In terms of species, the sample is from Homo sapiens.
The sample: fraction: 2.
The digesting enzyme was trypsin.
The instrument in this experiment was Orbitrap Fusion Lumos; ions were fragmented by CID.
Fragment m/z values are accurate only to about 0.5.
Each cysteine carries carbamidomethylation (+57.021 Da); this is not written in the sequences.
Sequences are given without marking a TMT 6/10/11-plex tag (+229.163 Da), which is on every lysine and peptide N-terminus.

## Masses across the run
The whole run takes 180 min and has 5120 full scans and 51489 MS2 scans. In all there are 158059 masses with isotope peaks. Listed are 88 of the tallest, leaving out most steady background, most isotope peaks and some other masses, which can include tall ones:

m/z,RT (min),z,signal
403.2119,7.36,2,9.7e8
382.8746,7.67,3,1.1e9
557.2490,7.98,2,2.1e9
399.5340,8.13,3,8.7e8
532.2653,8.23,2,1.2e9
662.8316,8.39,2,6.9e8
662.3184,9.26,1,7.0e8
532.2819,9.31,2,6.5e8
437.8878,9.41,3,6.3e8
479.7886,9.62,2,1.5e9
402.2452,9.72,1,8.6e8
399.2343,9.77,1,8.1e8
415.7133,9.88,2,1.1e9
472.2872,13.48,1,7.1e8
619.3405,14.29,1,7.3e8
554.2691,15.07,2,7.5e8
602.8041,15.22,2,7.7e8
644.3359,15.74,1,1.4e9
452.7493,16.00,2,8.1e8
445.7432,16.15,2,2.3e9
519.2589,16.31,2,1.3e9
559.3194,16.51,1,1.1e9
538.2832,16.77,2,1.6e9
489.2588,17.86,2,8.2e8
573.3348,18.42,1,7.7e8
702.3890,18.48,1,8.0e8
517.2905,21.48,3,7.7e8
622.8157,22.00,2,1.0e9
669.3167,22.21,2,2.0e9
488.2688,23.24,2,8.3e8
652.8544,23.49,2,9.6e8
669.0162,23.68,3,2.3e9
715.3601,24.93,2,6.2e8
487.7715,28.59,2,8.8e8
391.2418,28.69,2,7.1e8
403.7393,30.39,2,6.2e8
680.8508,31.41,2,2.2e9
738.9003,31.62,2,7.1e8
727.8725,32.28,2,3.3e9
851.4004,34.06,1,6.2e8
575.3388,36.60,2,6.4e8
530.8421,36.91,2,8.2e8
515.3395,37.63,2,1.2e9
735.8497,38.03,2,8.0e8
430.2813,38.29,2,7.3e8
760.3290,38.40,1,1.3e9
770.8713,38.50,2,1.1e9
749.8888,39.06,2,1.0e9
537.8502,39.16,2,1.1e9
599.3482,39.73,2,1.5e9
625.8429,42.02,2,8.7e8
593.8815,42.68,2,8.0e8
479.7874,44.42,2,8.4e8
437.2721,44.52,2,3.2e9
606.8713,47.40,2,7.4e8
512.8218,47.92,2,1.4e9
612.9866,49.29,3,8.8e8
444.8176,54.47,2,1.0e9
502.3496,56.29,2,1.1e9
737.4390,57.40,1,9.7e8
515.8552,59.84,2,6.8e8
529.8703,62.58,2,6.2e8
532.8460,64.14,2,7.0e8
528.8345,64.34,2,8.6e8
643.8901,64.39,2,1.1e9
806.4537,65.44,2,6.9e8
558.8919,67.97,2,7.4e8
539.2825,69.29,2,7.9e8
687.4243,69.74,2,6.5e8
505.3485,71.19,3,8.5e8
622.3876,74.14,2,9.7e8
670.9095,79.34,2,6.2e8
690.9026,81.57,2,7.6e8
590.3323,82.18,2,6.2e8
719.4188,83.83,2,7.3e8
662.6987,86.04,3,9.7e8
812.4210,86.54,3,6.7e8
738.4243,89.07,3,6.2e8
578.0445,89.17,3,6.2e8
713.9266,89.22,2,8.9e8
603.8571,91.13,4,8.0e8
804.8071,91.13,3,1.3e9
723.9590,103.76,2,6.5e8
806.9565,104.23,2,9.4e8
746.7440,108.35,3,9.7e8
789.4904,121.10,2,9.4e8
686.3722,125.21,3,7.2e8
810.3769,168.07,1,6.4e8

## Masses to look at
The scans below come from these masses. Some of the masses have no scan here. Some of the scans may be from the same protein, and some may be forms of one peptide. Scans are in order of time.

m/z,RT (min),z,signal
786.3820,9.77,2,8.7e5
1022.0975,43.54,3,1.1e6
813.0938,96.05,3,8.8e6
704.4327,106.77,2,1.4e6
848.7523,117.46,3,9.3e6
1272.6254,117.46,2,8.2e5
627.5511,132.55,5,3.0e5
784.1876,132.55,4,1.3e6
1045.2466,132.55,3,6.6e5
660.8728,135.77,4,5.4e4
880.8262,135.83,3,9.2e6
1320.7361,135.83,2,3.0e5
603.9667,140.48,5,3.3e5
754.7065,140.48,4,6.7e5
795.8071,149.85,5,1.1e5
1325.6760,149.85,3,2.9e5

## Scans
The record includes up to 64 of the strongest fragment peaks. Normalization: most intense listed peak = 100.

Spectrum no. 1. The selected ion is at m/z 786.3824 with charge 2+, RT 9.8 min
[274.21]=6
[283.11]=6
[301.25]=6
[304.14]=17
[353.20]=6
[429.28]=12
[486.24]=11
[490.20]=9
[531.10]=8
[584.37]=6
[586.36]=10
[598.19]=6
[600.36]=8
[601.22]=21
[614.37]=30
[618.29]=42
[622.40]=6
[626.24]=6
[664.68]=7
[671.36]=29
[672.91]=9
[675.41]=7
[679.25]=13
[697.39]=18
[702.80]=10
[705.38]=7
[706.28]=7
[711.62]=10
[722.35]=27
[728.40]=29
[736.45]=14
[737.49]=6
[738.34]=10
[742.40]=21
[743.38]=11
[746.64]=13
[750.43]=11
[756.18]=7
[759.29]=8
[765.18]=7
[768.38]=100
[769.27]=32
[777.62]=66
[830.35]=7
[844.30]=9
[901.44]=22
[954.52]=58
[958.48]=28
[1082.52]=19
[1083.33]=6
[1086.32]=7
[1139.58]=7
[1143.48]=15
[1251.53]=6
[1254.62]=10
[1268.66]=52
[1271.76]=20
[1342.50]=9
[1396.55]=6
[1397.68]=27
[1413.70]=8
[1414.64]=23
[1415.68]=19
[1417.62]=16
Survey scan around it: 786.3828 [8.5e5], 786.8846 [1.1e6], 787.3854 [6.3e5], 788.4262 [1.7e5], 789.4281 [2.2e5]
Likeliest peptide: AQGQGGPEQGEER
Chance of being right: 99%
Also possible: -
From: Rho guanine nucleotide exchange factor 5 (ARHGEF5, Q12774) (or a close relative)
Peaks accounted for: {"y2": 304.14, "y4": 490.20, "y5": 618.29, "y7": 844.30, "y8": 901.44, "y9": 958.48, "y11": 1143.48, "b1": 301.25, "b2": 429.28, "b3": 486.24, "b4": 614.37, "b5": 671.36, "b6": 728.40, "b8": 954.52, "b9": 1082.52, "b10": 1139.58, "b11": 1268.66, "b12": 1397.68, "y5-H2O": 600.36, "y5-NH3": 601.22, "y12-NH3": 1254.62, "b11-NH3": 1251.53, "a4": 586.36, "prec-H2O²⁺": 777.62, "b9 M+1": 1083.33}

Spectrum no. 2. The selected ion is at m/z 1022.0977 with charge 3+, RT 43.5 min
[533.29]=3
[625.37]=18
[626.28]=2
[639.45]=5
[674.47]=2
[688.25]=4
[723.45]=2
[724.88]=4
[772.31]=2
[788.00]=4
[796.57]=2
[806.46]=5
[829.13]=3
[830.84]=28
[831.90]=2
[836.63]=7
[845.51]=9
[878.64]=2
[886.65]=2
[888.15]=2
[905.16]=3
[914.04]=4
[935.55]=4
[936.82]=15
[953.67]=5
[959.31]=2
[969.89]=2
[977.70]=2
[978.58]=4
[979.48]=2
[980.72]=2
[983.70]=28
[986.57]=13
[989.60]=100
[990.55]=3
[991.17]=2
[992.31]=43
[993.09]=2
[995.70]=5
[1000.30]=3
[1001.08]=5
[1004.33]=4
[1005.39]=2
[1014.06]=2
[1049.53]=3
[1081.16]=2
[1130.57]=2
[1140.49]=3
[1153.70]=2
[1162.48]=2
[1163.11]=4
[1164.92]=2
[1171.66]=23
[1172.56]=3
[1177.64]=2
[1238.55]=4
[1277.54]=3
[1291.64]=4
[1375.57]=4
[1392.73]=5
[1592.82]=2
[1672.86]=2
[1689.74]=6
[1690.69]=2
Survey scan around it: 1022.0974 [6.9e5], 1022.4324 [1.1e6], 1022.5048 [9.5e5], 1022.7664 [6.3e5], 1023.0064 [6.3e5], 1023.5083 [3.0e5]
Likeliest peptide: YYS(ph)PCEEHPAETNQNEGSESGTIR
Chance of being right: 98%
Also possible: -
From: Rho guanine nucleotide exchange factor 5 (ARHGEF5, Q12774)
Peaks accounted for: {"y5": 533.29, "y8": 806.46, "y9": 935.55, "y10": 1049.53, "y11": 1177.64, "y12": 1291.64, "y13": 1392.73, "y15": 1592.82, "y16": 1689.74, "y16²⁺": 845.51, "y17²⁺": 914.04, "y18²⁺": 978.58, "y21²⁺": 1171.66, "b7": 1238.55, "b8": 1375.57, "b3-H3PO4": 625.37, "b7-H3PO4": 1140.49, "b8-H3PO4": 1277.54, "b8-H3PO4²⁺": 639.45, "b16-H3PO4²⁺": 1081.16, "prec-H3PO4³⁺": 989.60, "b3-H3PO4 M+1": 626.28, "y16 M+1": 1690.69}

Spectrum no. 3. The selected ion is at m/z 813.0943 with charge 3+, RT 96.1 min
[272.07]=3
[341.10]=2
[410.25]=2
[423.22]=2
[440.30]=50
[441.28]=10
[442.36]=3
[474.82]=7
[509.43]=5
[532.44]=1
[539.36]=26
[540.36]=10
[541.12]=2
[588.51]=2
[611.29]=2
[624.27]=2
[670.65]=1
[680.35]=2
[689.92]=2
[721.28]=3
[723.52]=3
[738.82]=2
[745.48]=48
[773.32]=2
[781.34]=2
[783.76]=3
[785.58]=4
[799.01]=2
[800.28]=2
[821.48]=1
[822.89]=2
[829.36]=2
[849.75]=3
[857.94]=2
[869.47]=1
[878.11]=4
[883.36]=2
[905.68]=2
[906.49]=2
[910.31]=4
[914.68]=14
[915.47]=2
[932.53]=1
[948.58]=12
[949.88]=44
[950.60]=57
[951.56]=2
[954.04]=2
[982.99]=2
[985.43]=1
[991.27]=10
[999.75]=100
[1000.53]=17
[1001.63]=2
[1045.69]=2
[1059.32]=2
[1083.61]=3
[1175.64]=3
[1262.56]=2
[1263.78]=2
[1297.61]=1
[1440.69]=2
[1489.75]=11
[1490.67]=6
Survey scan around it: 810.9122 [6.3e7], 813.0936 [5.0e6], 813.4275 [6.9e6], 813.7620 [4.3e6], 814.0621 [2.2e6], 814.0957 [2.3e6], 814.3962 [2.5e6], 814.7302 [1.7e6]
Likeliest peptide: MVAADNQDTSNLPQLAVPAPR
Chance of being right: 90%
Also possible: -
From: Ankyrin repeat and KH domain-containing protein 1 (ANKHD1, Q8IWZ3)
Peaks accounted for: {"y2": 272.07, "y4": 440.30, "y5": 539.36, "y7": 723.52, "y9": 948.58, "y9²⁺": 474.82, "y18²⁺": 954.04, "b12": 1489.75, "b12²⁺": 745.48, "b15²⁺": 914.68, "b16²⁺": 949.88, "b17²⁺": 999.75, "b19²⁺": 1083.61, "y4 M+1": 441.28, "y5 M+1": 540.36, "b12 M+1": 1490.67}

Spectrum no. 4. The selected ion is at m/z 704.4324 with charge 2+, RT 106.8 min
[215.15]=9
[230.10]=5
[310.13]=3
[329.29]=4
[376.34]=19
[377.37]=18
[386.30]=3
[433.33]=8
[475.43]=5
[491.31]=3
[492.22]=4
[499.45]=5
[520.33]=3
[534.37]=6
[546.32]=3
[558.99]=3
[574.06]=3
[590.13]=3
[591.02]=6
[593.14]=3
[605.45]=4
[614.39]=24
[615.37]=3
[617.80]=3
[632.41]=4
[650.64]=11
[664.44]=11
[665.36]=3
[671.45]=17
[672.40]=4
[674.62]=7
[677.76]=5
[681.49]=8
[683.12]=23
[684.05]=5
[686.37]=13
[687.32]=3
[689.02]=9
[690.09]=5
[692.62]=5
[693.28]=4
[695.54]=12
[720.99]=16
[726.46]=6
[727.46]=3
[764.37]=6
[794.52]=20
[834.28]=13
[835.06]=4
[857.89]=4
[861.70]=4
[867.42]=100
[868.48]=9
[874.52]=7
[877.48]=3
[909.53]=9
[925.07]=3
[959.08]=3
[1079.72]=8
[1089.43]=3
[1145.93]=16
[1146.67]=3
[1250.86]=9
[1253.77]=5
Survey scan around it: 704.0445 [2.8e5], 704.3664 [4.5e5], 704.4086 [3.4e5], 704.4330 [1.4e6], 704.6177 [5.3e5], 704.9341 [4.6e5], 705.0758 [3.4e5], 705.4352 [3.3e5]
Likeliest peptide: VGIDIFTGK
Chance of being right: 99%
Also possible: -
From: Eukaryotic translation initiation factor 5A-1 (EIF5A, P63241) (or a close relative)
Peaks accounted for: {"y1": 376.34, "y2": 433.33, "y3": 534.37, "y4": 681.49, "y5": 794.52, "y6": 909.53, "y8": 1079.72, "b1": 329.29, "b2": 386.30, "b3": 499.45, "b4": 614.39, "b5": 727.46, "b6": 874.52, "y4-NH3": 664.44, "prec-H2O²⁺": 695.54, "b4 M+1": 615.37, "y4-NH3 M+1": 665.36}

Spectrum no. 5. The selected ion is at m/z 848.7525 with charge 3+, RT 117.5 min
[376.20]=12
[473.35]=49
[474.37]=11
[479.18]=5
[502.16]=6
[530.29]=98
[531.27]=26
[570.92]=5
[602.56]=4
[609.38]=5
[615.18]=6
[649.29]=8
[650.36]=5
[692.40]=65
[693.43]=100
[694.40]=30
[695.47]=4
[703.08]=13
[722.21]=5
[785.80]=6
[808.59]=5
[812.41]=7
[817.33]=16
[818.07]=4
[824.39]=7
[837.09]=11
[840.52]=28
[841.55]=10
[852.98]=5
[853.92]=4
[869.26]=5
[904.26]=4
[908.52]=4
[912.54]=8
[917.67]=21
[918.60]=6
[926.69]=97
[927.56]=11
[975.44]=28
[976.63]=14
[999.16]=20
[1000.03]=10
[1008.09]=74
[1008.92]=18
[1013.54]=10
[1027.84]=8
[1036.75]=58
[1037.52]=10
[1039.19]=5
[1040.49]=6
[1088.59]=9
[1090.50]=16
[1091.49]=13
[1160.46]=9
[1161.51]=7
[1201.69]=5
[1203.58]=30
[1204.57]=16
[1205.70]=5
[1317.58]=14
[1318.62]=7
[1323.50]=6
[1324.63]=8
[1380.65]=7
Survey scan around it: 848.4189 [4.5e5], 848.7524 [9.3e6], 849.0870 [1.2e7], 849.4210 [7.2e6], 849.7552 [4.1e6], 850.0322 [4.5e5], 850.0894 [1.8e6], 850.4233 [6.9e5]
Likeliest peptide: EFGEPWDLNSGDGAFYGPK
Chance of being right: 99%
Also possible: -
From: Threonine--tRNA ligase, mitochondrial (TARS2, Q9BW92)
Peaks accounted for: {"y1": 376.20, "y2": 473.35, "y3": 530.29, "y4": 693.43, "y5": 840.52, "y9²⁺": 570.92, "b4": 692.40, "b6": 975.44, "b7": 1090.50, "b8": 1203.58, "b9": 1317.58, "b10²⁺": 703.08, "b13²⁺": 817.33, "b14²⁺": 852.98, "b15²⁺": 926.69, "b16²⁺": 1008.09, "b17²⁺": 1036.75, "y11-NH3": 1324.63, "b16-H2O²⁺": 999.16, "y2 M+1": 474.37, "y3 M+1": 531.27, "y4 M+1": 694.40, "y5 M+1": 841.55, "b6 M+1": 976.63, "b7 M+1": 1091.49, "b8 M+1": 1204.57, "b9 M+1": 1318.62}

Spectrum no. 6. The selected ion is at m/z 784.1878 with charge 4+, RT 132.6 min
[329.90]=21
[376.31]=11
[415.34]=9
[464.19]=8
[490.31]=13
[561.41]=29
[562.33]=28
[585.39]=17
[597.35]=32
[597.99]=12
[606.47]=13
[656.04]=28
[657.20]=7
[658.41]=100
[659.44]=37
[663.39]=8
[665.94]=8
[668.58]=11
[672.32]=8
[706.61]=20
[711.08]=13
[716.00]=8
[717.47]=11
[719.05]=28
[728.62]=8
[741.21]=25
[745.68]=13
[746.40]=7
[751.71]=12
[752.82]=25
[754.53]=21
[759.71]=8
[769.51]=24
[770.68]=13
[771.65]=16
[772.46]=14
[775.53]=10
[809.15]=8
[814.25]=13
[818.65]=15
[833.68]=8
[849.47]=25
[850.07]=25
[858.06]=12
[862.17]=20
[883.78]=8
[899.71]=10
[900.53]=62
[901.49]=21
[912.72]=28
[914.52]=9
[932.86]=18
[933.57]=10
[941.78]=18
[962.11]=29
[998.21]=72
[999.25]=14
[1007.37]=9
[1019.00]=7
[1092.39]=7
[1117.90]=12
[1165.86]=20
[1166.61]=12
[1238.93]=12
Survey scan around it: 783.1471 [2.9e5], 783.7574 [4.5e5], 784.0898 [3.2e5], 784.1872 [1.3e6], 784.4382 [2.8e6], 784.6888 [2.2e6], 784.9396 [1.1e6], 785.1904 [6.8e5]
Likeliest peptide: NAFPLGAPTLVTSQATTLSTFQPANK
Chance of being right: 99%
Also possible: -
From: Ankyrin repeat and KH domain-containing protein 1 (ANKHD1, Q8IWZ3)
Peaks accounted for: {"y1": 376.31, "y2": 490.31, "y3": 561.41, "y4": 658.41, "y4²⁺": 329.90, "y6": 933.57, "y10²⁺": 668.58, "y11²⁺": 719.05, "y13²⁺": 818.65, "y14²⁺": 862.17, "y15²⁺": 912.72, "y16²⁺": 962.11, "y17²⁺": 1019.00, "y19²⁺": 1117.90, "b2": 415.34, "b7": 900.53, "b14²⁺": 814.25, "b15²⁺": 849.47, "b18²⁺": 1007.37, "b22²⁺": 1238.93, "b17-H2O²⁺": 941.78, "b18-H2O²⁺": 998.21, "b20-H2O²⁺": 1092.39, "b21-H2O²⁺": 1165.86, "y12²⁺ or b5-H2O": 754.53, "b7 M+1": 901.49}

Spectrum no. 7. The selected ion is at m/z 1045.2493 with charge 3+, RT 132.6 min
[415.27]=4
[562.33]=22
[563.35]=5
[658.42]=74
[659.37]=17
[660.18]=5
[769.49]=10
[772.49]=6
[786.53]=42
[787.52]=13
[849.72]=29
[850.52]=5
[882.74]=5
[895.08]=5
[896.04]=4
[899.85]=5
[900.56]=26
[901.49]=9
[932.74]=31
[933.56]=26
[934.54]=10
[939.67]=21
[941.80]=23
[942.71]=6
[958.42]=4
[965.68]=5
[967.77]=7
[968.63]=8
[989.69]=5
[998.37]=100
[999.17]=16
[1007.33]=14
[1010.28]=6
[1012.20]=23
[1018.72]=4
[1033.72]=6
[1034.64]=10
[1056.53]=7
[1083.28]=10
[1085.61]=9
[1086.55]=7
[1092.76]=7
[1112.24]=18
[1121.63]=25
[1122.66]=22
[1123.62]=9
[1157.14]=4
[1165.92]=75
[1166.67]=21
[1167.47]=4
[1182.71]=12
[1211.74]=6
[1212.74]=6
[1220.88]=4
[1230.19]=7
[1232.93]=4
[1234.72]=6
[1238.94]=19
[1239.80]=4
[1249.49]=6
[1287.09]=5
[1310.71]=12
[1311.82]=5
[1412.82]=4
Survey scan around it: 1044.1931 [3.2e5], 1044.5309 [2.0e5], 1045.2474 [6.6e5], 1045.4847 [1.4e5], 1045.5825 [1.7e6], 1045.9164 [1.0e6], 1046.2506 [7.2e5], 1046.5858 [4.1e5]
Same neutral mass as scan 6, in a different charge state and at about the same time. Recurring here: that scan's b2, b7, b15²⁺, b18²⁺, b22²⁺, y4, y6 and y17²⁺.
Likeliest peptide: NAFPLGAPTLVTSQATTLSTFQPANK
Chance of being right: 99%
Also possible: -
From: Ankyrin repeat and KH domain-containing protein 1 (ANKHD1, Q8IWZ3)
Peaks accounted for: {"y4": 658.42, "y5": 786.53, "y6": 933.56, "y7": 1034.64, "y8": 1121.63, "y9": 1234.72, "y17²⁺": 1018.72, "b2": 415.27, "b3": 562.33, "b5": 772.49, "b7": 900.56, "b10": 1211.74, "b11": 1310.71, "b15²⁺": 849.72, "b18²⁺": 1007.33, "b22²⁺": 1238.94, "y5-NH3": 769.49, "b17-H2O²⁺": 941.80, "b18-H2O²⁺": 998.37, "b21-H2O²⁺": 1165.92, "b3 M+1": 563.35, "y5 M+1": 787.52, "b7 M+1": 901.49, "y6 M+1": 934.54, "b11 M+1": 1311.82}

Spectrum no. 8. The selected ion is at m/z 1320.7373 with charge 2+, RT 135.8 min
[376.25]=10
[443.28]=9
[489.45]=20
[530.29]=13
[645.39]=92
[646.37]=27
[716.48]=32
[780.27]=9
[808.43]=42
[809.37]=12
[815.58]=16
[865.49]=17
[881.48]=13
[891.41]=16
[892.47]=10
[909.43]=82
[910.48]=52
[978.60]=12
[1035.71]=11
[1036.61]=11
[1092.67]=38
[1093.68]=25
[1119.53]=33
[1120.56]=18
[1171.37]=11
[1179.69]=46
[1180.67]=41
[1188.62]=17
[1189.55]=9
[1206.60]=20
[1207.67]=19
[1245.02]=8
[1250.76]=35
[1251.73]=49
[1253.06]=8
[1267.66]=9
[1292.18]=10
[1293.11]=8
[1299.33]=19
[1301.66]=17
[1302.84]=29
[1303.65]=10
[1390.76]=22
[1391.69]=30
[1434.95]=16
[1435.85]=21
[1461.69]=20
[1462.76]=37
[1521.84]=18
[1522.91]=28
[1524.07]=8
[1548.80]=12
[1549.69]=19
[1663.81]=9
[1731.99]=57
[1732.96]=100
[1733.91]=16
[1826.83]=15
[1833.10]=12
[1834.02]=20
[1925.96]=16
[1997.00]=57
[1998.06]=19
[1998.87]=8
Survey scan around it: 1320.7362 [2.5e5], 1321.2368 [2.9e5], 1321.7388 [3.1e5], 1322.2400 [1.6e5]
Likeliest peptide: NVSDYTPLSLAASGGYVNIIK
Chance of being right: 99%
Also possible: -
From: Ankyrin repeat and KH domain-containing protein 1 (ANKHD1, Q8IWZ3) (or a close relative)
Peaks accounted for: {"y1": 376.25, "y2": 489.45, "y4": 716.48, "y5": 815.58, "y6": 978.60, "y7": 1035.71, "y8": 1092.67, "y9": 1179.69, "y10": 1250.76, "y12": 1434.95, "y13": 1521.84, "y15": 1731.99, "y16": 1833.10, "b2": 443.28, "b3": 530.29, "b4": 645.39, "b5": 808.43, "b6": 909.43, "b8": 1119.53, "b9": 1206.60, "b11": 1390.76, "b12": 1461.69, "b13": 1548.80, "b6-H2O": 891.41, "b9-H2O": 1188.62, "b10-H2O": 1301.66, "a6": 881.48, "b4 M+1": 646.37, "b5 M+1": 809.37, "b6 M+1": 910.48, "y8 M+1": 1093.68, "b8 M+1": 1120.56, "y9 M+1": 1180.67}

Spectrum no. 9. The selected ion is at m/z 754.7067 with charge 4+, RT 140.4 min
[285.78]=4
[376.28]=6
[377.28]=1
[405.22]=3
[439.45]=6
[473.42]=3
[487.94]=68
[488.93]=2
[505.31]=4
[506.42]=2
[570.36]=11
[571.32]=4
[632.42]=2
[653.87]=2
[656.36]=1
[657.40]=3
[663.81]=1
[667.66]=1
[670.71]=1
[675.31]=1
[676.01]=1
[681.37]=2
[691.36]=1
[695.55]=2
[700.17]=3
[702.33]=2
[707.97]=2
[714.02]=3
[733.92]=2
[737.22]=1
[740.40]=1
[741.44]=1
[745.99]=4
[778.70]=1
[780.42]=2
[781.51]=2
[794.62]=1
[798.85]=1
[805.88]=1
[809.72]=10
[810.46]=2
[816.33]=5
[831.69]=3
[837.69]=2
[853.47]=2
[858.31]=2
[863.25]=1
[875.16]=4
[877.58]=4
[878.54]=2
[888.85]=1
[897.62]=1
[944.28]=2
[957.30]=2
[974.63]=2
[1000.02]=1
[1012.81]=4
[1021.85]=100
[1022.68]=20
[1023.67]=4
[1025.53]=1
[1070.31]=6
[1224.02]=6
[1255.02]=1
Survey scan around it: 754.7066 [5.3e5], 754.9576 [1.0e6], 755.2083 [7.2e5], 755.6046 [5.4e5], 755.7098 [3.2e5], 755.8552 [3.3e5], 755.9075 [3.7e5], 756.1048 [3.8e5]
Likeliest peptide: IYRPLPPLPIIDPPTEPPPLPPK
Chance of being right: 99%
Also possible: -
From: Rho guanine nucleotide exchange factor 5 (ARHGEF5, Q12774)
Peaks accounted for: {"y1": 376.28, "y2": 473.42, "y3": 570.36, "y3²⁺": 285.78, "y5": 780.42, "y6": 877.58, "y6²⁺": 439.45, "y7²⁺": 487.94, "y11²⁺": 700.17, "b12²⁺": 809.72, "b16²⁺": 1021.85, "b17²⁺": 1070.31, "b20²⁺": 1224.02, "y1 M+1": 377.28, "y3 M+1": 571.32, "y6 M+1": 878.54}

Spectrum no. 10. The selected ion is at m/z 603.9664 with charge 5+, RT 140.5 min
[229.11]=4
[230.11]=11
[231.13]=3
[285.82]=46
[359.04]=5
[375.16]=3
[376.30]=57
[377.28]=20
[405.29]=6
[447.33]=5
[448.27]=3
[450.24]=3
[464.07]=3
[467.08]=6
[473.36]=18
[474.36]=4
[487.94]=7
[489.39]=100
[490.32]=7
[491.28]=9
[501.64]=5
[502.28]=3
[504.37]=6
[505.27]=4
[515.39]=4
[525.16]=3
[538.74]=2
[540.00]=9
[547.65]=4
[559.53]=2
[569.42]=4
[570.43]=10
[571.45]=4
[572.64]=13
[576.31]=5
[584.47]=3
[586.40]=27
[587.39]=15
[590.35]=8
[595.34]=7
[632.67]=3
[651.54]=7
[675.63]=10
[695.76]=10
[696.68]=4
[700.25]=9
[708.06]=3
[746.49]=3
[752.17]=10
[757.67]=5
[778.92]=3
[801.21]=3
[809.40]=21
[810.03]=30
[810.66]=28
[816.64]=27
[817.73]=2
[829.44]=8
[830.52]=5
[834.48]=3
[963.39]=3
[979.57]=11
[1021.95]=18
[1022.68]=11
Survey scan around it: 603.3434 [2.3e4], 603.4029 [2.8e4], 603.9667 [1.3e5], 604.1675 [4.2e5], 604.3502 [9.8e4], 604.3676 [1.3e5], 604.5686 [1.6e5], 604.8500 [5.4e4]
Same neutral mass as scan 9, at another charge and at about the same time. Shared peaks include scan 9's b12²⁺, b16²⁺, y1, y2, y3, y3²⁺ and y11²⁺.
Likeliest peptide: IYRPLPPLPIIDPPTEPPPLPPK
Chance of being right: 90%
Also possible: -
From: Rho guanine nucleotide exchange factor 5 (ARHGEF5, Q12774)
Peaks accounted for: {"y1": 376.30, "y2": 473.36, "y3": 570.43, "y3²⁺": 285.82, "y11²⁺": 700.25, "y12²⁺": 757.67, "b8²⁺": 590.35, "b10²⁺": 695.76, "b11²⁺": 752.17, "b12²⁺": 809.40, "b16²⁺": 1021.95, "y1 M+1": 377.28, "y2 M+1": 474.36, "y3 M+1": 571.45}

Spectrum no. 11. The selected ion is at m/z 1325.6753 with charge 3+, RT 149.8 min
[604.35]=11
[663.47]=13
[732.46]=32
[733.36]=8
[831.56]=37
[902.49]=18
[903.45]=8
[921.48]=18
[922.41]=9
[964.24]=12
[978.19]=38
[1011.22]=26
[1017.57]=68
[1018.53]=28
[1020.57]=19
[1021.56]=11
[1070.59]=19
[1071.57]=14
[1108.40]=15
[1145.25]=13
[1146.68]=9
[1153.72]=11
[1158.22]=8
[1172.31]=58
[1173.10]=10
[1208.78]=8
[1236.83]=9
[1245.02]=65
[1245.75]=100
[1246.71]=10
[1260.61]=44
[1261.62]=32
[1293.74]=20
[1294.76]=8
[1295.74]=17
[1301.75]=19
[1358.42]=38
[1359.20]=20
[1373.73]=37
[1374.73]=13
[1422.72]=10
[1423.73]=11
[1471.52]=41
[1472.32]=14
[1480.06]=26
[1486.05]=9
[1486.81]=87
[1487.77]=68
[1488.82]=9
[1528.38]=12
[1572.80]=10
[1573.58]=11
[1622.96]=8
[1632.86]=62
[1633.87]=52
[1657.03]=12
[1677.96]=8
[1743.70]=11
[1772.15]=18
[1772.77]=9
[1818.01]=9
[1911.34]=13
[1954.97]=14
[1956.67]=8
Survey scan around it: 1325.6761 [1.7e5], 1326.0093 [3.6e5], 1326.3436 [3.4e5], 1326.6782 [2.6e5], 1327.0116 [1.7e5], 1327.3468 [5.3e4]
Likeliest peptide: SSSLQVADQDLLPSFHPYQPLECIVEETEGK
Chance of being right: 99%
Also possible: -
From: Ankyrin repeat and KH domain-containing protein 1 (ANKHD1, Q8IWZ3)
Peaks accounted for: {"y4": 663.47, "y6": 921.48, "y7": 1020.57, "y9": 1293.74, "y10": 1422.72, "y12": 1632.86, "y15²⁺": 1011.22, "y19²⁺": 1245.02, "y20²⁺": 1301.75, "y21²⁺": 1358.42, "y23²⁺": 1480.06, "y25²⁺": 1572.80, "b4": 604.35, "b5": 732.46, "b6": 831.56, "b7": 902.49, "b8": 1017.57, "b10": 1260.61, "b11": 1373.73, "b12": 1486.81, "b15": 1818.01, "b16": 1954.97, "b16²⁺": 978.19, "b18²⁺": 1108.40, "b19²⁺": 1172.31, "b27²⁺": 1657.03, "b29²⁺": 1772.15, "y16-H2O²⁺": 1070.59, "b5 M+1": 733.36, "y6 M+1": 922.41, "b8 M+1": 1018.53, "y7 M+1": 1021.56, "b10 M+1": 1261.62, "y9 M+1": 1294.76, "b11 M+1": 1374.73, "y10 M+1": 1423.73, "b12 M+1": 1487.77, "y12 M+1": 1633.87}

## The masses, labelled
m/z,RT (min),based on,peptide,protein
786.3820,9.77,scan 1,AQGQGGPEQGEER,ARHGEF5 (or a close relative)
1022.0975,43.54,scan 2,YYS(ph)PCEEHPAETNQNEGSESGTIR,ARHGEF5
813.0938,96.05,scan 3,MVAADNQDTSNLPQLAVPAPR,ANKHD1
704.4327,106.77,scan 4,VGIDIFTGK,EIF5A (or a close relative)
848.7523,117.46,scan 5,EFGEPWDLNSGDGAFYGPK,TARS2
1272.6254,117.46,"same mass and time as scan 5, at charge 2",EFGEPWDLNSGDGAFYGPK,TARS2
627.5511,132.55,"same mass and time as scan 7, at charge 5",NAFPLGAPTLVTSQATTLSTFQPANK,ANKHD1
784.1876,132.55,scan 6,NAFPLGAPTLVTSQATTLSTFQPANK,ANKHD1
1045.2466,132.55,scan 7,NAFPLGAPTLVTSQATTLSTFQPANK,ANKHD1
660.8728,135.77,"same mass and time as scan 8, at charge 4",NVSDYTPLSLAASGGYVNIIK,ANKHD1 (or a close relative)
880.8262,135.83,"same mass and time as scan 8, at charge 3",NVSDYTPLSLAASGGYVNIIK,ANKHD1 (or a close relative)
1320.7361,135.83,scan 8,NVSDYTPLSLAASGGYVNIIK,ANKHD1 (or a close relative)
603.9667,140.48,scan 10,IYRPLPPLPIIDPPTEPPPLPPK,ARHGEF5
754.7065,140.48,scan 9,IYRPLPPLPIIDPPTEPPPLPPK,ARHGEF5
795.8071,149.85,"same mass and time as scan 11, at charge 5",SSSLQVADQDLLPSFHPYQPLECIVEETEGK,ANKHD1
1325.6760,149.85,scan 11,SSSLQVADQDLLPSFHPYQPLECIVEETEGK,ANKHD1

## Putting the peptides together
- Scans 1, 2, 9 and 10: 3 peptides of Rho guanine nucleotide exchange factor 5 (ARHGEF5, Q12774). These scans cover residues 182-205, 314-326 and 835-857 of its 1597 residues. 1 of the peptides could also come from a close relative.
- Scans 3, 6, 7, 8 and 11: 4 peptides of Ankyrin repeat and KH domain-containing protein 1 (ANKHD1, Q8IWZ3). These scans cover residues 755-785, 1152-1172, 1805-1830 and 2112-2132 of its 2542 residues. 1 of the peptides could also come from a close relative.